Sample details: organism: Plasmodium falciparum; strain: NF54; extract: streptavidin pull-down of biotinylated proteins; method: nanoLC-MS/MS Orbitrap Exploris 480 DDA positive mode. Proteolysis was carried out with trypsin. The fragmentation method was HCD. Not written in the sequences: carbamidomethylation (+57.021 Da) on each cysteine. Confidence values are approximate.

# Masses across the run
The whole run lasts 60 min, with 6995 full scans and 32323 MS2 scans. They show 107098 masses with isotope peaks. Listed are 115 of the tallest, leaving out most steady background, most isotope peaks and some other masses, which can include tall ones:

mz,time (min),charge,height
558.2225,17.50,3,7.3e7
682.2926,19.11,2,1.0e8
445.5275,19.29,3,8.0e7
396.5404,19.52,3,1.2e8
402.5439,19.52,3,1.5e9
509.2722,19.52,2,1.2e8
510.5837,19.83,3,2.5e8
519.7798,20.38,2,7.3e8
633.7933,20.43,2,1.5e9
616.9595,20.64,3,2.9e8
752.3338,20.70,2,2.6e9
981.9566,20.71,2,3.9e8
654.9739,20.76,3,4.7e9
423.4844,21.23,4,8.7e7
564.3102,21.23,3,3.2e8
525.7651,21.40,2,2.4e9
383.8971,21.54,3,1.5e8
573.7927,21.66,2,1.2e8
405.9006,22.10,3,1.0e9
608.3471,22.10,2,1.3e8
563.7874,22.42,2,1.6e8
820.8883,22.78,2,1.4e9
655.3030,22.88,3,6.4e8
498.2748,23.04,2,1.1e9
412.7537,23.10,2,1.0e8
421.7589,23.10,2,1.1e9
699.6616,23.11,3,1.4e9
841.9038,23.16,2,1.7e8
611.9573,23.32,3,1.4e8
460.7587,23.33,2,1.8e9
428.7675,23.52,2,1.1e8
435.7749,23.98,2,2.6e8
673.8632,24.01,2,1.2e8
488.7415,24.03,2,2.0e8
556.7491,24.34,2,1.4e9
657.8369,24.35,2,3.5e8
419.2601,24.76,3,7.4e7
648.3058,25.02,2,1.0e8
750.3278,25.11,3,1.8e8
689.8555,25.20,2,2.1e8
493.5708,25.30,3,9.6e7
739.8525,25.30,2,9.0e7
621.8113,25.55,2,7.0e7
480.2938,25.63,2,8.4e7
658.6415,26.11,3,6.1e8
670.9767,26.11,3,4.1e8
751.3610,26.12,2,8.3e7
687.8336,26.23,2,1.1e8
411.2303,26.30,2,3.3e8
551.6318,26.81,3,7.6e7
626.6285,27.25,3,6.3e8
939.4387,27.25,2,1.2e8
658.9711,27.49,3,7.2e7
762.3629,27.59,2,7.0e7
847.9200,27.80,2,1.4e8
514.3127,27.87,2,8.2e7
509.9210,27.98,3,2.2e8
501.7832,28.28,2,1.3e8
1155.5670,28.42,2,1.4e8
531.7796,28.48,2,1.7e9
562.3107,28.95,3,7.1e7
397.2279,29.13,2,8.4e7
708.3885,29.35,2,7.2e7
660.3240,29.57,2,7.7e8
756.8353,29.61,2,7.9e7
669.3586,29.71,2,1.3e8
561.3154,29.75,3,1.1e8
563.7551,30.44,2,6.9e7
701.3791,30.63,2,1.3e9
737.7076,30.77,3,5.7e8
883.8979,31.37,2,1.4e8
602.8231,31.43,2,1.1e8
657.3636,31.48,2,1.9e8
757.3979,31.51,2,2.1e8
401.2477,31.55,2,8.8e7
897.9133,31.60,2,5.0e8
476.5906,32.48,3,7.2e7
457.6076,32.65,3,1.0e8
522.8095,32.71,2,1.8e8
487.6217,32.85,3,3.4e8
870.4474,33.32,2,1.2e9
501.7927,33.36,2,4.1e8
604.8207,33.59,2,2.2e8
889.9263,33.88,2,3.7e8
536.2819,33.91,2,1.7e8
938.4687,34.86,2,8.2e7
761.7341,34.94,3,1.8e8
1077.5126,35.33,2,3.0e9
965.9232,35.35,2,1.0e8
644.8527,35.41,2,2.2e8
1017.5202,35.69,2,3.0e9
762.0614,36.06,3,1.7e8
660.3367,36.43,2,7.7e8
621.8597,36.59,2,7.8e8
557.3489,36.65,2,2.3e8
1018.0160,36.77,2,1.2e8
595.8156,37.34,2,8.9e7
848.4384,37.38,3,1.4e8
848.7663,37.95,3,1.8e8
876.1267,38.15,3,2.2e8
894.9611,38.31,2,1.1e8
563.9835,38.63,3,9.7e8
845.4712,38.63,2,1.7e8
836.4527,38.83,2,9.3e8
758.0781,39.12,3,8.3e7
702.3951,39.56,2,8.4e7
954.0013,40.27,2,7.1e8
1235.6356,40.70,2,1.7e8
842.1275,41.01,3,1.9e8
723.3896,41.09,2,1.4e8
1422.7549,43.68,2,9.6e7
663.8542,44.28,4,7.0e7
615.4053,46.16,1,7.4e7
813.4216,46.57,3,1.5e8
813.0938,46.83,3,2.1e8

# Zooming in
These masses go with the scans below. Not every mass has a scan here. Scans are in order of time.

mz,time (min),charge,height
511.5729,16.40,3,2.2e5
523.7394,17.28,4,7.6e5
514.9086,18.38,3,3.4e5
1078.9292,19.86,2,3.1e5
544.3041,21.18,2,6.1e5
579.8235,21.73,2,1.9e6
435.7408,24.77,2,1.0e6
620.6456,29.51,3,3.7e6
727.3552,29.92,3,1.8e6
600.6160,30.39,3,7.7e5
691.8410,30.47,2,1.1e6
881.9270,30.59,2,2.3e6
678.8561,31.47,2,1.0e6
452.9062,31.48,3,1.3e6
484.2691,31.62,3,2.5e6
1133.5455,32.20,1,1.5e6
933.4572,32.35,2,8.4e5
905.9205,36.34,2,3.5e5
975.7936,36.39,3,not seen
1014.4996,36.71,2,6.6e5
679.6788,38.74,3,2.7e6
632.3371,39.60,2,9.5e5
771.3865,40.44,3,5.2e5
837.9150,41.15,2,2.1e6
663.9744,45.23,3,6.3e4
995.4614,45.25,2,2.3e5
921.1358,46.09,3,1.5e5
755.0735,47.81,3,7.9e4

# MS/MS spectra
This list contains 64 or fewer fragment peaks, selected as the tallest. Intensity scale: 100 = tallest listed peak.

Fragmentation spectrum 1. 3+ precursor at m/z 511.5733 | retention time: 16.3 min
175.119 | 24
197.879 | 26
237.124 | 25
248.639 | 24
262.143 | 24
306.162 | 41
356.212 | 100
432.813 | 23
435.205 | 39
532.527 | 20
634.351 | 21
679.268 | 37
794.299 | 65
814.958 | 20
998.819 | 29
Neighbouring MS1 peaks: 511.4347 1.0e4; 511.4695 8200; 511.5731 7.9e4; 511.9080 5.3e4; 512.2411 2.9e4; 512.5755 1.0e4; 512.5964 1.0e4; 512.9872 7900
Identified fragments:
175.119  y1
306.162  y2
435.205  y3
679.268  y5
794.299  y6
Peptide call: KDREPIDEDEMR (confidence 90%)

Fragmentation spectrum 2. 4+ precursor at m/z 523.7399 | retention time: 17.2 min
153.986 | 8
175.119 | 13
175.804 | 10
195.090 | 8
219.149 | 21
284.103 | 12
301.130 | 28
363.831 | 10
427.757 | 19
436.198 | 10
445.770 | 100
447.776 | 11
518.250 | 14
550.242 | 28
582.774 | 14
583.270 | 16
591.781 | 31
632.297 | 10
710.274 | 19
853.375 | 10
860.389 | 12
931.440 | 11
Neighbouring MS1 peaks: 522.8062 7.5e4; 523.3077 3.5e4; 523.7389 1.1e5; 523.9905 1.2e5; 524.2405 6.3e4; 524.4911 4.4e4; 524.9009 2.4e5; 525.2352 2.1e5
Identified fragments:
175.119  y1
436.198  y3
550.242  y4
710.274  y5
301.130  b2
591.781  b10(2+)
518.250  b9-H2O(2+)
582.774  b10-H2O(2+)
583.270  b10-NH3(2+)
Peptide call: YHSSVLHQTEVTCNTCR (confidence 90%)

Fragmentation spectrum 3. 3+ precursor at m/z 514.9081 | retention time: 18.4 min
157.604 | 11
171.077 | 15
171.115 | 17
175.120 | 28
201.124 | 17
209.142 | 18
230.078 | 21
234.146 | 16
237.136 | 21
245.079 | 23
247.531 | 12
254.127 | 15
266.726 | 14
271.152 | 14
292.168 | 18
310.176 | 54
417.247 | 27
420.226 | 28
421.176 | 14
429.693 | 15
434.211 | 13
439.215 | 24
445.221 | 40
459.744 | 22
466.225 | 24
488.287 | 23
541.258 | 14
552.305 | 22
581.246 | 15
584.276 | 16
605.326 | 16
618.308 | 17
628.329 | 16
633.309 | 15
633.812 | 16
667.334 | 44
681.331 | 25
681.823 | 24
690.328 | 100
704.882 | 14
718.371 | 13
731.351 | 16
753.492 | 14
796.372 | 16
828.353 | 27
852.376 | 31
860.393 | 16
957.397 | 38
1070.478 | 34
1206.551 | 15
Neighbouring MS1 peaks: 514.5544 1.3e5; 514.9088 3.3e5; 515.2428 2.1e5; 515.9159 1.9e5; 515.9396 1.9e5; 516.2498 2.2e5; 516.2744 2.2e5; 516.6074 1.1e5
Identified fragments:
310.176  y2
552.305  y4
667.334  y5
796.372  y6
633.309  y10(2+)
690.328  y11(2+)
434.211  b3
618.308  b5
292.168  y2-H2O
681.331  y11-H2O(2+)
681.823  y11-NH3(2+)
429.693  b7-H2O(2+)
633.812  y10(2+) 13C
Peptide call: YNRPSEEDELYK (confidence 99%)

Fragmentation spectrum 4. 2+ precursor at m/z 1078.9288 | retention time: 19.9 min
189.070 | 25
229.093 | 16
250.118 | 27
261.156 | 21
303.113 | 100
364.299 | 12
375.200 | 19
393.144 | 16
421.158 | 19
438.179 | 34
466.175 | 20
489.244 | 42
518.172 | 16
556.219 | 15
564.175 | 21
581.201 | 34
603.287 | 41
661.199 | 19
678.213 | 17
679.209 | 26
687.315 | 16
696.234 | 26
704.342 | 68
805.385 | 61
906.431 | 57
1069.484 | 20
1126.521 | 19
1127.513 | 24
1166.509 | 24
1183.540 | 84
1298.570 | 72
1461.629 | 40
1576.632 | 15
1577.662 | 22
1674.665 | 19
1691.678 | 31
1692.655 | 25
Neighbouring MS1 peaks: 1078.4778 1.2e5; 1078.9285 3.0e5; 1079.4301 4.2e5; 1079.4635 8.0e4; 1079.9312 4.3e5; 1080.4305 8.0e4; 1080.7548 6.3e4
Identified fragments:
261.156  y2
375.200  y3
489.244  y4
603.287  y5
704.342  y6
805.385  y7
906.431  y8
1069.484  y9
1126.521  y10
1183.540  y11
1298.570  y12
1461.629  y13
1691.678  y15
189.070  b2
303.113  b3
466.175  b4
581.201  b5
696.234  b6
687.315  y6-NH3
1166.509  y11-NH3
1674.665  y15-NH3
564.175  b5-NH3
678.213  b6-H2O
679.209  b6-NH3
438.179  a4
229.093  internal NN
393.144  internal NYD
Peptide call: MGNYDDYDGGYTTTNNNNK (confidence 99%)

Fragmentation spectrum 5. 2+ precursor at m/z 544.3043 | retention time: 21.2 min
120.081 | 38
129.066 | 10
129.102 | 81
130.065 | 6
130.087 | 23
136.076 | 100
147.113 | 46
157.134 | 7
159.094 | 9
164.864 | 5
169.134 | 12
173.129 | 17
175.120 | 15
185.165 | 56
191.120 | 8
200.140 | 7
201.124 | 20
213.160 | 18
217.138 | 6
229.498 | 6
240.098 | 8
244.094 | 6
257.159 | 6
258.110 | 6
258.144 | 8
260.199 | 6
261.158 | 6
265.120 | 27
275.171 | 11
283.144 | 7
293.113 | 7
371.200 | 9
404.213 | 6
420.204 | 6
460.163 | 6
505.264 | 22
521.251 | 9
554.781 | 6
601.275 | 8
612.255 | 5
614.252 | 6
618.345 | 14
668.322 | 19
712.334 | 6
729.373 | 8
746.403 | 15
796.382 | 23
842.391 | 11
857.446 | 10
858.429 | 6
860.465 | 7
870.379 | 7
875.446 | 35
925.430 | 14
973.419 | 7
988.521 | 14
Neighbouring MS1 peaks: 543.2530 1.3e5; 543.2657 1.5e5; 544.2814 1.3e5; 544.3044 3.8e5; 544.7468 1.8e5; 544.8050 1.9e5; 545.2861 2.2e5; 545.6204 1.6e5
Identified fragments:
147.113  y1
275.171  y2
404.213  y3
505.264  y4
618.345  y5
746.403  y6
875.446  y7
988.521  y8
213.160  b2
129.102  y1-H2O
130.087  y1-NH3
257.159  y2-H2O
258.144  y2-NH3
729.373  y6-NH3
857.446  y7-H2O
858.429  y7-NH3
185.165  a2
Peptide call: VLEQLTEQK (confidence 99%)

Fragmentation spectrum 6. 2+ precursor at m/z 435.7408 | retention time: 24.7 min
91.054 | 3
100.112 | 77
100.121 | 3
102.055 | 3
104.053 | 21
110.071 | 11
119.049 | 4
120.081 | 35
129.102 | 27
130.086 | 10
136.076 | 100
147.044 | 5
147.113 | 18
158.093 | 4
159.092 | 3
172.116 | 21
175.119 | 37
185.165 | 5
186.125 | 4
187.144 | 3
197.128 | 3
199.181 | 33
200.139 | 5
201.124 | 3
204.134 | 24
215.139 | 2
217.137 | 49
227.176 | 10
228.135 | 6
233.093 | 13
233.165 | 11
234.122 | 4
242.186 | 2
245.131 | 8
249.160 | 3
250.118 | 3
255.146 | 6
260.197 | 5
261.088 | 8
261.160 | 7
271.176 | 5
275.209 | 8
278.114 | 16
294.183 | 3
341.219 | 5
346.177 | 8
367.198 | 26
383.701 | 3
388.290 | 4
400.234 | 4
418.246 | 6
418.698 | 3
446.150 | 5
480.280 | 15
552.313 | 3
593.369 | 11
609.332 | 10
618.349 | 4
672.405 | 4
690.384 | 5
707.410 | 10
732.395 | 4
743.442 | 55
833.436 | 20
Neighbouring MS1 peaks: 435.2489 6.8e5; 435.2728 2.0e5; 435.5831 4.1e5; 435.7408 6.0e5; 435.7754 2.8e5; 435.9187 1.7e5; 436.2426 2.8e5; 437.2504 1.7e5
Identified fragments:
147.113  y1
204.134  y2
367.198  y3
480.280  y4
593.369  y5
707.410  y6
278.114  b2
129.102  y1-H2O
130.086  y1-NH3
186.125  y2-H2O
690.384  y6-NH3
261.088  b2-NH3
250.118  a2
341.219  internal NIL
136.076  imm(Y)
Peptide call: YNILYGK (confidence 99%)

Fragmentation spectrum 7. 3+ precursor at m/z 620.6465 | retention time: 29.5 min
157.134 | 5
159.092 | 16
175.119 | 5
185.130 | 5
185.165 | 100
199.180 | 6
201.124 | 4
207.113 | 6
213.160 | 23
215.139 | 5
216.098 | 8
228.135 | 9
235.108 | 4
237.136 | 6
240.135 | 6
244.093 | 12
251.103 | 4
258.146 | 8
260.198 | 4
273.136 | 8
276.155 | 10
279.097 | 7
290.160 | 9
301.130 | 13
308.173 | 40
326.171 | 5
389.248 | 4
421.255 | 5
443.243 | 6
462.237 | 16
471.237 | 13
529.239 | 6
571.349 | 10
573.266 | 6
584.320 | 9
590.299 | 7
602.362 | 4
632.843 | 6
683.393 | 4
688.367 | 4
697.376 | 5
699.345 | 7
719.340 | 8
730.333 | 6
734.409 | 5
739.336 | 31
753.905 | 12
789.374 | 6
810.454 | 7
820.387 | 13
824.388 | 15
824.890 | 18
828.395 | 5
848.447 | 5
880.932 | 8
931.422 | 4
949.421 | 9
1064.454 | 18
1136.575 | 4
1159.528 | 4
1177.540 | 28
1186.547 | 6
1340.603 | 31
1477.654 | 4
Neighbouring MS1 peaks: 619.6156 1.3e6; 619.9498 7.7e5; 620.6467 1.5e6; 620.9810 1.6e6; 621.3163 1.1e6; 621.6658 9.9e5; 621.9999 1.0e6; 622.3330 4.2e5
Identified fragments:
240.135  y4(2+)
1477.654  y13
739.336  y13(2+)
824.388  y15(2+)
880.932  y16(2+)
213.160  b2
201.124  y2-NH3
462.237  y4-NH3
730.333  y13-H2O(2+)
185.165  a2
824.890  y15(2+) 13C
Peptide call: VLGITDM(+15.99)FDSSKANFAK (confidence 30%)

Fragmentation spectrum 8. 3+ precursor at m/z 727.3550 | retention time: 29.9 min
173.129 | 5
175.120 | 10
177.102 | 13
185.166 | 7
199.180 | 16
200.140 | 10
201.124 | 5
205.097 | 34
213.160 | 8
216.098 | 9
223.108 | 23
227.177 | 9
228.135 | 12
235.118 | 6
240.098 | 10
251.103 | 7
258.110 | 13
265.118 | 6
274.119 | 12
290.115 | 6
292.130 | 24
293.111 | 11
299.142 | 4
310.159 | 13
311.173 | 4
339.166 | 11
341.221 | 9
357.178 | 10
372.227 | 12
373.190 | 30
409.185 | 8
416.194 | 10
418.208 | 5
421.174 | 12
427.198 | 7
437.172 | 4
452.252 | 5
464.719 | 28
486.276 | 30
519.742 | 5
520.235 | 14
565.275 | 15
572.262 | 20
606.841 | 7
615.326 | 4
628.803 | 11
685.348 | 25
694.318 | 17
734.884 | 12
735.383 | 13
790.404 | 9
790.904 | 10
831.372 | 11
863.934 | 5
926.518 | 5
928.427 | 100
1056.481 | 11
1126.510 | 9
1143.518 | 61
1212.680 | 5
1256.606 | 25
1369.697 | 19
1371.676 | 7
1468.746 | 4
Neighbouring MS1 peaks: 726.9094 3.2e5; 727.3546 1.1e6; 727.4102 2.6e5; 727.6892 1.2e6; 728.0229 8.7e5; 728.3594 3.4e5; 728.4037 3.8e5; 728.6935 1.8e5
Identified fragments:
175.120  y1
418.208  y3
565.275  y4
694.318  y5
831.372  y6
416.194  y6(2+)
928.427  y7
464.719  y7(2+)
1056.481  y8
1143.518  y9
572.262  y9(2+)
1256.606  y10
628.803  y10(2+)
1369.697  y11
685.348  y11(2+)
1468.746  y12
734.884  y12(2+)
205.097  b2
292.130  b3
519.742  y8-H2O(2+)
520.235  y8-NH3(2+)
1126.510  y9-NH3
790.404  y13-NH3(2+)
274.119  b3-H2O
177.102  a2
173.129  internal IS-CO
185.166  internal VL-CO
199.180  internal LI-CO
200.140  internal QV-CO
201.124  internal IS
213.160  internal VL
216.098  internal SQ
223.108  internal SY-CO
227.177  internal LI
228.135  internal QV
235.118  internal PH
240.098  internal EQ-H2O
251.103  internal SY
258.110  internal EQ
339.166  internal EQV-H2O
341.221  internal QVL
357.178  internal EQV
421.174  internal YEQ
735.383  y12(2+) 13C
790.904  y13-NH3(2+) 13C
Peptide call: FGSYEQVLISQPHEFNER (confidence 99%)

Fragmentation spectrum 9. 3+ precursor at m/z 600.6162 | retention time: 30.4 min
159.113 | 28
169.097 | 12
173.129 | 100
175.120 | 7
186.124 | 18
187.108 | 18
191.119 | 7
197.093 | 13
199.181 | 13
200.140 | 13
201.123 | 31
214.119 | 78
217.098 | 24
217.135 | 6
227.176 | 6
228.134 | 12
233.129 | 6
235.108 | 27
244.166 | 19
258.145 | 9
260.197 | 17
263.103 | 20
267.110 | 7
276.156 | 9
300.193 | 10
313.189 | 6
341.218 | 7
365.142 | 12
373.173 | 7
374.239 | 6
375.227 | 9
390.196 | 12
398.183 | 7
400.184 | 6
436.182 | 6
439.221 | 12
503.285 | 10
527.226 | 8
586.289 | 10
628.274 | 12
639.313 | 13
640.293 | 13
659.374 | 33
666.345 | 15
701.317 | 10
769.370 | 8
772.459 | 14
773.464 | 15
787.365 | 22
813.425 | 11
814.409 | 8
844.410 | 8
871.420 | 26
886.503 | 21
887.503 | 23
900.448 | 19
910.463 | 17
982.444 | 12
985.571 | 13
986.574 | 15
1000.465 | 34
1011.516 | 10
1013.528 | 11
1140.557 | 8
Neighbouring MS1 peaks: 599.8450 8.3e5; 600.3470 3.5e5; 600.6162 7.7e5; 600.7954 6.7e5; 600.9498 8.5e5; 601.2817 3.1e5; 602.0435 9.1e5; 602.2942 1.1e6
Identified fragments:
276.156  y2
390.196  y3
503.285  y4
666.345  y5
910.463  y7
1011.516  y8
1140.557  y9
639.313  y10(2+)
769.370  y12(2+)
263.103  b2
258.145  y2-H2O
373.173  y3-NH3
235.108  a2
Peptide call: FDPYHETPFYLNEK (confidence 99%)

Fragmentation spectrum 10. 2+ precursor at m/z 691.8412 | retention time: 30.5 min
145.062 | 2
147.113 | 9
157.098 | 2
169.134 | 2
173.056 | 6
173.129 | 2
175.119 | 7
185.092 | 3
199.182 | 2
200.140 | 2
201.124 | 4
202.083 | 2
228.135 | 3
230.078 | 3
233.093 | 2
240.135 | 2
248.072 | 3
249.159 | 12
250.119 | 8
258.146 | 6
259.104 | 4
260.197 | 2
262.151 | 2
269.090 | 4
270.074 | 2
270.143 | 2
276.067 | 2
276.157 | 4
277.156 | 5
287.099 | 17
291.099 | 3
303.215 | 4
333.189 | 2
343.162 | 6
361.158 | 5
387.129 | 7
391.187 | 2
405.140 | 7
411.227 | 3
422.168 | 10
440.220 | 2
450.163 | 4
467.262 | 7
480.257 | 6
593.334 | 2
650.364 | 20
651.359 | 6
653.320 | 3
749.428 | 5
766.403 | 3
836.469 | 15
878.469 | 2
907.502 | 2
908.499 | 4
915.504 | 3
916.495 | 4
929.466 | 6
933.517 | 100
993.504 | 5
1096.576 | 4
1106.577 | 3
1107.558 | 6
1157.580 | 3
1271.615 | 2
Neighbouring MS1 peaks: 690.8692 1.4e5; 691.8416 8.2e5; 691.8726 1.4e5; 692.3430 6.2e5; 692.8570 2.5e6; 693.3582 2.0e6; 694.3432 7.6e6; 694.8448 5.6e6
Identified fragments:
175.119  y1
262.151  y2
333.189  y3
480.257  y4
650.364  y6
749.428  y7
836.469  y8
933.517  y9
467.262  y9(2+)
1096.576  y10
173.056  b2
287.099  b3
450.163  b4
915.504  y9-H2O
916.495  y9-NH3
269.090  b3-H2O
270.074  b3-NH3
145.062  a2
259.104  a3
422.168  a4
157.098  internal VG
185.092  internal PS
202.083  internal DN-CO
230.078  internal DN
Peptide call: GDNYPSVGIFASR (confidence 99%)

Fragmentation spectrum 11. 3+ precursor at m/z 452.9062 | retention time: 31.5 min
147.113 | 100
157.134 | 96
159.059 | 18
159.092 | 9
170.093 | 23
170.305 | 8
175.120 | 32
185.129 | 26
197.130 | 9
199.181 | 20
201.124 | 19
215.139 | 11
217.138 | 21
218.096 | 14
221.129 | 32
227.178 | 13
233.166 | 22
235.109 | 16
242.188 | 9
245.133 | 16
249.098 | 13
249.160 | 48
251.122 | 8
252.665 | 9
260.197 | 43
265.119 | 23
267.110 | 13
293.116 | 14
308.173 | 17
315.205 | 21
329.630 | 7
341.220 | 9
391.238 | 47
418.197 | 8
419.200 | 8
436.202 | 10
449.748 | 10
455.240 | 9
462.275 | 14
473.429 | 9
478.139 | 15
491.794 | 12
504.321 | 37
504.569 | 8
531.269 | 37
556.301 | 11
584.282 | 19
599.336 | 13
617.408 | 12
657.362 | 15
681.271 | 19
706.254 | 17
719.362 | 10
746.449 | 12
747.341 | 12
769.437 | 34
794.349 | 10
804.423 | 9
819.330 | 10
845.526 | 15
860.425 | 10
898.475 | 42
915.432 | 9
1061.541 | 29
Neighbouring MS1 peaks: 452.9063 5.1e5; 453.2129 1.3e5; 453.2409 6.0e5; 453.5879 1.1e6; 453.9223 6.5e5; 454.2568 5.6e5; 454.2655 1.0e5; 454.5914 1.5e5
Identified fragments:
147.113  y1
260.197  y2
391.238  y3
504.321  y4
252.665  y4(2+)
617.408  y5
746.449  y6
845.526  y7
491.794  y8(2+)
242.188  y2-H2O
418.197  b7-H2O(2+)
218.096  a2
Peptide call: NMEHVELIMLK (confidence 99%)
Apparently also in the isolation window: ALIYEGLHFPAK [z=3] - b2 185.129, y3 315.205, y4 462.275, y5 599.336, y7 769.437, y8 898.475, y9 1061.541

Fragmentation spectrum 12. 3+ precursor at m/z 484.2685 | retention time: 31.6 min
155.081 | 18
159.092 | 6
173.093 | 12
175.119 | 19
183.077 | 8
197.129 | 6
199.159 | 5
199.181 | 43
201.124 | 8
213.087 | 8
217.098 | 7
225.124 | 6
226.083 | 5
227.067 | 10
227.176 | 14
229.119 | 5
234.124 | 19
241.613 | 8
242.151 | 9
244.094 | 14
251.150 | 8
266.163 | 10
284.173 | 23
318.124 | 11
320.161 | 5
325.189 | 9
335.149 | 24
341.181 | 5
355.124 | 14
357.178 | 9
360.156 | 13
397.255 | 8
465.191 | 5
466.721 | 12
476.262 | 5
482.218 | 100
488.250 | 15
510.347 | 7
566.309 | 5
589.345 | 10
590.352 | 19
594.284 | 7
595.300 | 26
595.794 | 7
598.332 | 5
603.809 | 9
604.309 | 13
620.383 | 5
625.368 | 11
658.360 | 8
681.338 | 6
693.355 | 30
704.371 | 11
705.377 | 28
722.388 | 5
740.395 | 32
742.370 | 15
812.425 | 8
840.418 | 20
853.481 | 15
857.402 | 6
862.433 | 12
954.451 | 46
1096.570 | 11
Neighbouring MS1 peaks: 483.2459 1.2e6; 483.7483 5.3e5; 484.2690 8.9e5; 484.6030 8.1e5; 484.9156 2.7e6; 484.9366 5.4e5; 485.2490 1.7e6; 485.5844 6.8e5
Identified fragments:
284.173  y2
397.255  y3
510.347  y4
625.368  y5
740.395  y6
853.481  y7
1096.570  y9
227.176  b2
266.163  y2-H2O
722.388  y6-H2O
603.809  y10-H2O(2+)
604.309  y10-NH3(2+)
199.181  a2
357.178  internal LQD
Peptide call: ILQDQIDDLLHK (confidence 99%)
Apparently also in the isolation window: EAGLKPDFIFCR [z=3] - y1 175.119, y2 335.149, y3 482.218, y4 595.300, y5 742.370, y6 857.402, y7 954.451

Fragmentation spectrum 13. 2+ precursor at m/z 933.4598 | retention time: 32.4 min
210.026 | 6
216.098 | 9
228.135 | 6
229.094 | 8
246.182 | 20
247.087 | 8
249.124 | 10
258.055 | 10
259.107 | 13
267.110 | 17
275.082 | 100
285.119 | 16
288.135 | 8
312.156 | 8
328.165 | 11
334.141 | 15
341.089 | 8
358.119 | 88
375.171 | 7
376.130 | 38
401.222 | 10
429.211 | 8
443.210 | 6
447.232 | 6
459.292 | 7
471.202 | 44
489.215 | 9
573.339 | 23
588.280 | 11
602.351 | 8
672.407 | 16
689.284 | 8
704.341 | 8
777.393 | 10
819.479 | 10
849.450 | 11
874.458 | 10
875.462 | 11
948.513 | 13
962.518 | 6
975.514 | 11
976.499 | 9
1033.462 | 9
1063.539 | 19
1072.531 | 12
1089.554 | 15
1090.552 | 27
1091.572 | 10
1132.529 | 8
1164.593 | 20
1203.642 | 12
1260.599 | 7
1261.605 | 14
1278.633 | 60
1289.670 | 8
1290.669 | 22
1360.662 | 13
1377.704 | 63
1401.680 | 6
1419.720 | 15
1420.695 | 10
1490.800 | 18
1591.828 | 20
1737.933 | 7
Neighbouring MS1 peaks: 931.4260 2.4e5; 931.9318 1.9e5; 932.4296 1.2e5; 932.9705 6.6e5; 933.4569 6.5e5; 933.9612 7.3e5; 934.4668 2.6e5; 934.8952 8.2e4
Identified fragments:
246.182  y2
459.292  y4
573.339  y5
672.407  y6
819.479  y7
948.513  y8
1063.539  y9
1164.593  y10
1278.633  y11
1377.704  y12
1490.800  y13
1591.828  y14
275.082  b2
376.130  b3
489.215  b4
588.280  b5
1261.605  y11-NH3
1360.662  y12-NH3
258.055  b2-NH3
358.119  b3-H2O
471.202  b4-H2O
247.087  a2
216.098  internal NT
229.094  internal NN
328.165  internal VNN
375.171  internal CTI
Peptide call: NCTIVNTDEFVNNVVK (confidence 99%)
Apparently also in the isolation window: EFGLESINTGLNSEQVK [z=2] - b3 334.141, y9 975.514, y10 1089.554, y12 1289.670

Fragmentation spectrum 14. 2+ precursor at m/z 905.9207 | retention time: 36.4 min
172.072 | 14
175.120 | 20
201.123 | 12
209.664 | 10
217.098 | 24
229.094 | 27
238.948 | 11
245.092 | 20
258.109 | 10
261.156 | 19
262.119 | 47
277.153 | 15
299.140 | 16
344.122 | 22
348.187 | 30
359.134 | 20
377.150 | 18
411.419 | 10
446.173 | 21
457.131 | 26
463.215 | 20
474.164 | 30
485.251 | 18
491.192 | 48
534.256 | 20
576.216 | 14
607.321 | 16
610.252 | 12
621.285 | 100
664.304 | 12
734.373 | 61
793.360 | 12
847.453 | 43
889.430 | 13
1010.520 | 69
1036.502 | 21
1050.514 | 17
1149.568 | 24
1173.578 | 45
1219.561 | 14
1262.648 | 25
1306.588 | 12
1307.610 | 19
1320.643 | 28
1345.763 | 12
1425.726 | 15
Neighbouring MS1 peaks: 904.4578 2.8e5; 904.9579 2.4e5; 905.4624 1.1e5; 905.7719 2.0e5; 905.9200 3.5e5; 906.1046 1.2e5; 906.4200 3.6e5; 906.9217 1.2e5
Identified fragments:
261.156  y2
348.187  y3
463.215  y4
534.256  y5
621.285  y6
734.373  y7
847.453  y8
1010.520  y9
1173.578  y10
1320.643  y11
262.119  b2
491.192  b4
245.092  b2-NH3
359.134  b3-NH3
474.164  b4-NH3
201.123  internal LS
229.094  internal NN
277.153  internal YL
344.122  internal NND
Peptide call: FNNDFYYLLSADSNK (confidence 99%)

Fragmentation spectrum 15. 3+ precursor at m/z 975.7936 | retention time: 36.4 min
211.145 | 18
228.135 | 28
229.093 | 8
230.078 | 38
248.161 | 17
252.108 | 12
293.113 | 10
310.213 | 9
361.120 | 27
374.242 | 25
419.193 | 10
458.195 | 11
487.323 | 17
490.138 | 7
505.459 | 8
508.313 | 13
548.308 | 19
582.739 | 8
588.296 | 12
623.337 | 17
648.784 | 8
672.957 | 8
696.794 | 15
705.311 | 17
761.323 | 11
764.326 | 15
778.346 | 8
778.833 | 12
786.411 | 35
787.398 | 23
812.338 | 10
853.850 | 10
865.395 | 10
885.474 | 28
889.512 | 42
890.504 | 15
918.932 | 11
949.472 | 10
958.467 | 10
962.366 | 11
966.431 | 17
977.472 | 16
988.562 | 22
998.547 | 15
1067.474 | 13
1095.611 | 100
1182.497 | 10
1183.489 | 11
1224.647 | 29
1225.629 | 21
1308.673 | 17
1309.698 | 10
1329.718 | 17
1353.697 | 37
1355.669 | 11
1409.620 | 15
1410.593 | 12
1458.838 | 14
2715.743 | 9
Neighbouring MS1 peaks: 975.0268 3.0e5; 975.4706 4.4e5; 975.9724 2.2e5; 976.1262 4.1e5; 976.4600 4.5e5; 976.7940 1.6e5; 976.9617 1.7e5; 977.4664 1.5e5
Identified fragments:
248.161  y2
508.313  y4
623.337  y5
786.411  y6
885.474  y7
998.547  y8
1095.611  y9
548.308  y9(2+)
1224.647  y10
1353.697  y11
228.135  b2
865.395  b7
966.431  b8
1067.474  b9
1409.620  b12
705.311  b12(2+)
582.739  b10-NH3(2+)
696.794  b12-NH3(2+)
211.145  internal PL
229.093  internal NN
252.108  internal HN
293.113  internal YE
310.213  internal PLV
Peptide call: INEEQHNTTNNNYEEPLVYDFLTK (confidence 99%)

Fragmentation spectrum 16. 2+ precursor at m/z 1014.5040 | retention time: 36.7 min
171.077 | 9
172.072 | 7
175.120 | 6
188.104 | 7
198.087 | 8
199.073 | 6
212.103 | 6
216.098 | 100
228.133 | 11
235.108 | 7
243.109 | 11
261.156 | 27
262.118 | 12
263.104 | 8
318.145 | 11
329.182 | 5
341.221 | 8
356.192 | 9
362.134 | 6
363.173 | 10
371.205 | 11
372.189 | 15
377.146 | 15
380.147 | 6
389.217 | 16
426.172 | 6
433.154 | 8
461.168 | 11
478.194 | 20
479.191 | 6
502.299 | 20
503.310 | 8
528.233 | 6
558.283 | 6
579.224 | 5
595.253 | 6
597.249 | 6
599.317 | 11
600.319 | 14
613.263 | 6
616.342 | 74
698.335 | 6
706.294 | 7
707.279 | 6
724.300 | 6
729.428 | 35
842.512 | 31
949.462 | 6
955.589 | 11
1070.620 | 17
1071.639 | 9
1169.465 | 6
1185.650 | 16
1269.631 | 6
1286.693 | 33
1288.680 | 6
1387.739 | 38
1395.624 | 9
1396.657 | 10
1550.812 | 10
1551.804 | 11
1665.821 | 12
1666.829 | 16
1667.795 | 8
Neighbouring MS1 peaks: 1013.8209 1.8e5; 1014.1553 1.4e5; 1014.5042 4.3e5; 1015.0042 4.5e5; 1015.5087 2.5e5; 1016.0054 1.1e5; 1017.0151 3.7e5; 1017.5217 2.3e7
Identified fragments:
261.156  y2
389.217  y3
502.299  y4
616.342  y5
729.428  y6
842.512  y7
955.589  y8
1070.620  y9
1185.650  y10
1286.693  y11
1387.739  y12
1550.812  y13
1665.821  y14
216.098  b2
478.194  b4
371.205  y3-H2O
372.189  y3-NH3
599.317  y5-NH3
198.087  b2-H2O
199.073  b2-NH3
461.168  b4-NH3
724.300  b6-H2O
1169.465  b10-NH3
1395.624  b12-NH3
188.104  a2
228.133  internal IN
235.108  internal FD-CO
243.109  internal QN
262.118  internal NF
263.104  internal FD
341.221  internal LIN
356.192  internal NLQ
362.134  internal DYT-H2O
377.146  internal NFD
380.147  internal DYT
433.154  internal TTDD
1551.804  y13 13C
1666.829  y14 13C
Peptide call: TNFDYTTDDILINLQNK (confidence 99%)

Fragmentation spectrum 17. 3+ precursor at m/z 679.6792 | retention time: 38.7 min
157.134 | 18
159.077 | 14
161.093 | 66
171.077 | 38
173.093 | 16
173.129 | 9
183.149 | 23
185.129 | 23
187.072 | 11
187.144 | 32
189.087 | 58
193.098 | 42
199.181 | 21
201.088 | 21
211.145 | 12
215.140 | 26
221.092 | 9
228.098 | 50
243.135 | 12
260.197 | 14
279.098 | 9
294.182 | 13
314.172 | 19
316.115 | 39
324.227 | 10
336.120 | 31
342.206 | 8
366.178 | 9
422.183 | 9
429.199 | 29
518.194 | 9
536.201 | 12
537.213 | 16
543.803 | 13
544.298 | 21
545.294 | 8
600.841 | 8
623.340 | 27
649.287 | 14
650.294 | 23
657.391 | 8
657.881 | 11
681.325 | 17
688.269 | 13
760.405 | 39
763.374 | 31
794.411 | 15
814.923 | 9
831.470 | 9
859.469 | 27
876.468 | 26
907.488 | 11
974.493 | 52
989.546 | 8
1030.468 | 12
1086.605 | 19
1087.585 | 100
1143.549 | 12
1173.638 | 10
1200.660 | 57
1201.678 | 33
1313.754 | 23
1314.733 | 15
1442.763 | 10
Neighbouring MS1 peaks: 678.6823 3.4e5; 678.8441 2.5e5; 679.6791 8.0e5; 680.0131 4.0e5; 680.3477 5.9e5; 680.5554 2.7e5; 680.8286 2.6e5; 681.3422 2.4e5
Identified fragments:
294.182  y2
623.340  y5
760.405  y6
859.469  y7
974.493  y8
1087.585  y9
544.298  y9(2+)
1200.660  y10
600.841  y10(2+)
1313.754  y11
1442.763  y12
814.923  y14(2+)
189.087  b2
171.077  b2-H2O
228.098  b3-H2O
161.093  a2
159.077  internal TG
173.093  internal AE-CO
187.072  internal DA
193.098  internal GY-CO
201.088  internal AE
215.140  internal EL-CO
221.092  internal GY
243.135  internal EL
279.098  internal YD
314.172  internal AEL
316.115  internal DAE
336.120  internal GYD
429.199  internal DAEL
Peptide call: STGYDAELILDVHSELFK (confidence 99%)

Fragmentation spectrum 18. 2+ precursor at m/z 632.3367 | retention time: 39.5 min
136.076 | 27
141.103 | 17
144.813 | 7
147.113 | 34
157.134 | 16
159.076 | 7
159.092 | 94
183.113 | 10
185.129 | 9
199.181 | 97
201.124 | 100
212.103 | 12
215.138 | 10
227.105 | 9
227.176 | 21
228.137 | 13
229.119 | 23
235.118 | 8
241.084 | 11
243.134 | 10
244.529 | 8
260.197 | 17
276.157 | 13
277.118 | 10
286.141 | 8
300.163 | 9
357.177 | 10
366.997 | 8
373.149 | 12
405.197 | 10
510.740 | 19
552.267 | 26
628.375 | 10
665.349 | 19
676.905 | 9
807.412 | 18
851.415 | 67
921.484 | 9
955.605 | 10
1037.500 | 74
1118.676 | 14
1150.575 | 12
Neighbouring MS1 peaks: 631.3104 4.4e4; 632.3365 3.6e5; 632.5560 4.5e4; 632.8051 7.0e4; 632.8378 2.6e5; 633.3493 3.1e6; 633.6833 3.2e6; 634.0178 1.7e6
Identified fragments:
147.113  y1
276.157  y2
405.197  y3
552.267  y4
665.349  y5
851.415  y7
1037.500  y8
1150.575  y9
227.176  b2
510.740  y8-NH3(2+)
199.181  a2
215.138  internal EL-CO
243.134  internal EL
277.118  internal FE
373.149  internal WGE
159.092  imm(W)
Peptide call: LLWGELFEEK (confidence 99%)

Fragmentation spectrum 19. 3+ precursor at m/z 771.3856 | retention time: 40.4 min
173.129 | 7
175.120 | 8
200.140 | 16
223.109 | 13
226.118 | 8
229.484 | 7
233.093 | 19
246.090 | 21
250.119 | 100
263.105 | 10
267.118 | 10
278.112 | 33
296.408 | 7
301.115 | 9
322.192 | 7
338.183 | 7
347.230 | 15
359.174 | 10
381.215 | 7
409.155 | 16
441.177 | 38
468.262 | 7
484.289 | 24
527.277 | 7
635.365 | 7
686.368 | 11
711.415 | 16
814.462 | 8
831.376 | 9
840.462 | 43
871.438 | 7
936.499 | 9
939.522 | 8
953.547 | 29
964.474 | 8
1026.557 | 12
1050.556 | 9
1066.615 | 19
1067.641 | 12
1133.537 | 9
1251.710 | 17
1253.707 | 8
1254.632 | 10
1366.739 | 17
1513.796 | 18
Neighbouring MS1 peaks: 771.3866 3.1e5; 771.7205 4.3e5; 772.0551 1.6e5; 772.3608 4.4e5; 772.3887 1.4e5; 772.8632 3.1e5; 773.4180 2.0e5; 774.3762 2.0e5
Identified fragments:
347.230  y3
484.289  y4
711.415  y6
840.462  y7
953.547  y8
1066.615  y9
1251.710  y11
1366.739  y12
1513.796  y13
936.499  y16(2+)
278.112  b2
441.177  b3
250.119  a2
246.090  internal MN
263.105  internal FD
301.115  internal DGQ
338.183  internal IHS
359.174  internal MNL
409.155  internal YMN
Peptide call: NYYMNLFDGQLIENIHSIK (confidence 99%)

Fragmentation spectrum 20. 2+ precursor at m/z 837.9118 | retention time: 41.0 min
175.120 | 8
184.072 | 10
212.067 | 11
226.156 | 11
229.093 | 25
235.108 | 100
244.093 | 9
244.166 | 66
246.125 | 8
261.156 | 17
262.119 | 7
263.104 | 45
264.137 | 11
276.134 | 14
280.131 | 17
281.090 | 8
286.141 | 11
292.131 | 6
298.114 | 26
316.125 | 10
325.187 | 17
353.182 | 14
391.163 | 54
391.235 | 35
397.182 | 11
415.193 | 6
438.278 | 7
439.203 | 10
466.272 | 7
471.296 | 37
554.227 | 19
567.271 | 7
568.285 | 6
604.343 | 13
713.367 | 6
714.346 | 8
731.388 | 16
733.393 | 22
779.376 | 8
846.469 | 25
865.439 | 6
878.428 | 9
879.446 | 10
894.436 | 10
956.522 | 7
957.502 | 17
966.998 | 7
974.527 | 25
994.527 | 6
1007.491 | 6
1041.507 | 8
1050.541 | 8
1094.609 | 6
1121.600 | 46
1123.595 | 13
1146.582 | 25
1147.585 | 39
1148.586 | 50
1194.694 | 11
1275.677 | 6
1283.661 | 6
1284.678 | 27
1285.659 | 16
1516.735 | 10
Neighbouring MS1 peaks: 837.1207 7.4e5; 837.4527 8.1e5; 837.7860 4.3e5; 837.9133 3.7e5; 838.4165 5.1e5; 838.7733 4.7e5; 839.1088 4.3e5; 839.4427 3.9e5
Identified fragments:
244.166  y2
391.235  y3
604.343  y5
733.393  y6
846.469  y7
974.527  y8
1121.600  y9
1284.678  y10
263.104  b2
391.163  b3
554.227  b4
226.156  y2-H2O
956.522  y8-H2O
957.502  y8-NH3
235.108  a2
244.093  internal EN
264.137  internal QY-CO
276.134  internal FQ
292.131  internal QY
Peptide call: DFQYFQLENVFPK (confidence 99%)

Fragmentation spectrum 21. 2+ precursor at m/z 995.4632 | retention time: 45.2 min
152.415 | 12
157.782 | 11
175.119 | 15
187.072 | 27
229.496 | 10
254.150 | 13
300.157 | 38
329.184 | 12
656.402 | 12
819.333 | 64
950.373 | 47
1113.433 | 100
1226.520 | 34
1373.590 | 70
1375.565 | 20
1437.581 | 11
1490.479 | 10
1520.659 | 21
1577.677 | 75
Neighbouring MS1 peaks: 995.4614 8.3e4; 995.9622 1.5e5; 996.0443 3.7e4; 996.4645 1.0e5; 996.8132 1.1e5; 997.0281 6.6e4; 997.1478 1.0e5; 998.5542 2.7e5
Identified fragments:
175.119  y1
819.333  y6
950.373  y7
1113.433  y8
1226.520  y9
1373.590  y10
1520.659  y11
1577.677  y12
187.072  b2
300.157  b3
Peptide call: EGLIGFFIYMPECEER (confidence 99%)

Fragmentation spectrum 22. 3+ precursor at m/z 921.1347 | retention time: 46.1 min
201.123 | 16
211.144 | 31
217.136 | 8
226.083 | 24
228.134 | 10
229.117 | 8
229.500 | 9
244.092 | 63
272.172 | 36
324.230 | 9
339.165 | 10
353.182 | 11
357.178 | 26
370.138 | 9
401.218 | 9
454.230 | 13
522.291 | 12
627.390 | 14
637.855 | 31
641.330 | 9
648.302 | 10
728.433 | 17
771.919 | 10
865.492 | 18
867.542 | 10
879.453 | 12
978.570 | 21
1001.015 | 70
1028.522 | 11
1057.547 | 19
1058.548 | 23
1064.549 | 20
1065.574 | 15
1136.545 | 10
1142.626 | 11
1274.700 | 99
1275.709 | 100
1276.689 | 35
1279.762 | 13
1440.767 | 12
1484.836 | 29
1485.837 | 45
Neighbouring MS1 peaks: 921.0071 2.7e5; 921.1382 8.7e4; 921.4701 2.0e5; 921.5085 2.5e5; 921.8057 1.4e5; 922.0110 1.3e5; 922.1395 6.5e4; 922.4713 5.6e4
Identified fragments:
272.172  y2
401.218  y3
627.390  y5
728.433  y6
865.492  y7
978.570  y8
1279.762  y11
1001.015  y17(2+)
1057.547  y18(2+)
648.302  b6
370.138  b4-H2O
324.230  internal ILP
Peptide call: NADSFILPFTDTCSTILHTIIEPR (confidence 90%)

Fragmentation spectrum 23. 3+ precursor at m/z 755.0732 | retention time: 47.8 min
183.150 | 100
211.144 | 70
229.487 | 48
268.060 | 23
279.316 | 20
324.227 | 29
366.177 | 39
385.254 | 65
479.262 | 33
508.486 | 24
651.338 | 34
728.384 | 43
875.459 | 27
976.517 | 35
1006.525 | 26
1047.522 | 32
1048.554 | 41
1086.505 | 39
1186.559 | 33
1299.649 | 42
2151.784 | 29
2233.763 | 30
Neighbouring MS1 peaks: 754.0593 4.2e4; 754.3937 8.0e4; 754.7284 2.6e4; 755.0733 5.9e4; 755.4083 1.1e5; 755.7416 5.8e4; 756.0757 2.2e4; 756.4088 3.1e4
Identified fragments:
385.254  y3
728.384  y6
875.459  y7
976.517  y8
366.177  b3
479.262  b4
1006.525  b9
Peptide call: N(+0.98)HIISTPLEPLATFLDDPLR (confidence 85%)

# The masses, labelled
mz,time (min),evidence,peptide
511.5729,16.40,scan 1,KDREPIDEDEMR
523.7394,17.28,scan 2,YHSSVLHQTEVTCNTCR
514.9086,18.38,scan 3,YNRPSEEDELYK
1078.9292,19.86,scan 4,MGNYDDYDGGYTTTNNNNK
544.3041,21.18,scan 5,VLEQLTEQK
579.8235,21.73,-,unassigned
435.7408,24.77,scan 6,YNILYGK
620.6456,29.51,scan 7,VLGITDM(+15.99)FDSSKANFAK (only a guess)
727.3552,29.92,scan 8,FGSYEQVLISQPHEFNER
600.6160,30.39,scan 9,FDPYHETPFYLNEK
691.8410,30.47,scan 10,GDNYPSVGIFASR
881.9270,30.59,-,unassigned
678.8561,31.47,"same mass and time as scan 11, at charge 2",NMEHVELIMLK
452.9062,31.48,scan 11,NMEHVELIMLK
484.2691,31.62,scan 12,ILQDQIDDLLHK
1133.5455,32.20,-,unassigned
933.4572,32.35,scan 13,NCTIVNTDEFVNNVVK
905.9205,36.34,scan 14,FNNDFYYLLSADSNK
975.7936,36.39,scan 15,INEEQHNTTNNNYEEPLVYDFLTK
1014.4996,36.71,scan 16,TNFDYTTDDILINLQNK
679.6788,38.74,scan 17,STGYDAELILDVHSELFK
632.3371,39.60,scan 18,LLWGELFEEK
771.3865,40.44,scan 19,NYYMNLFDGQLIENIHSIK
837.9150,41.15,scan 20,DFQYFQLENVFPK
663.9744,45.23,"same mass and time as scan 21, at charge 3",EGLIGFFIYMPECEER
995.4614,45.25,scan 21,EGLIGFFIYMPECEER
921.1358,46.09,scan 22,NADSFILPFTDTCSTILHTIIEPR
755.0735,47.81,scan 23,N(+0.98)HIISTPLEPLATFLDDPLR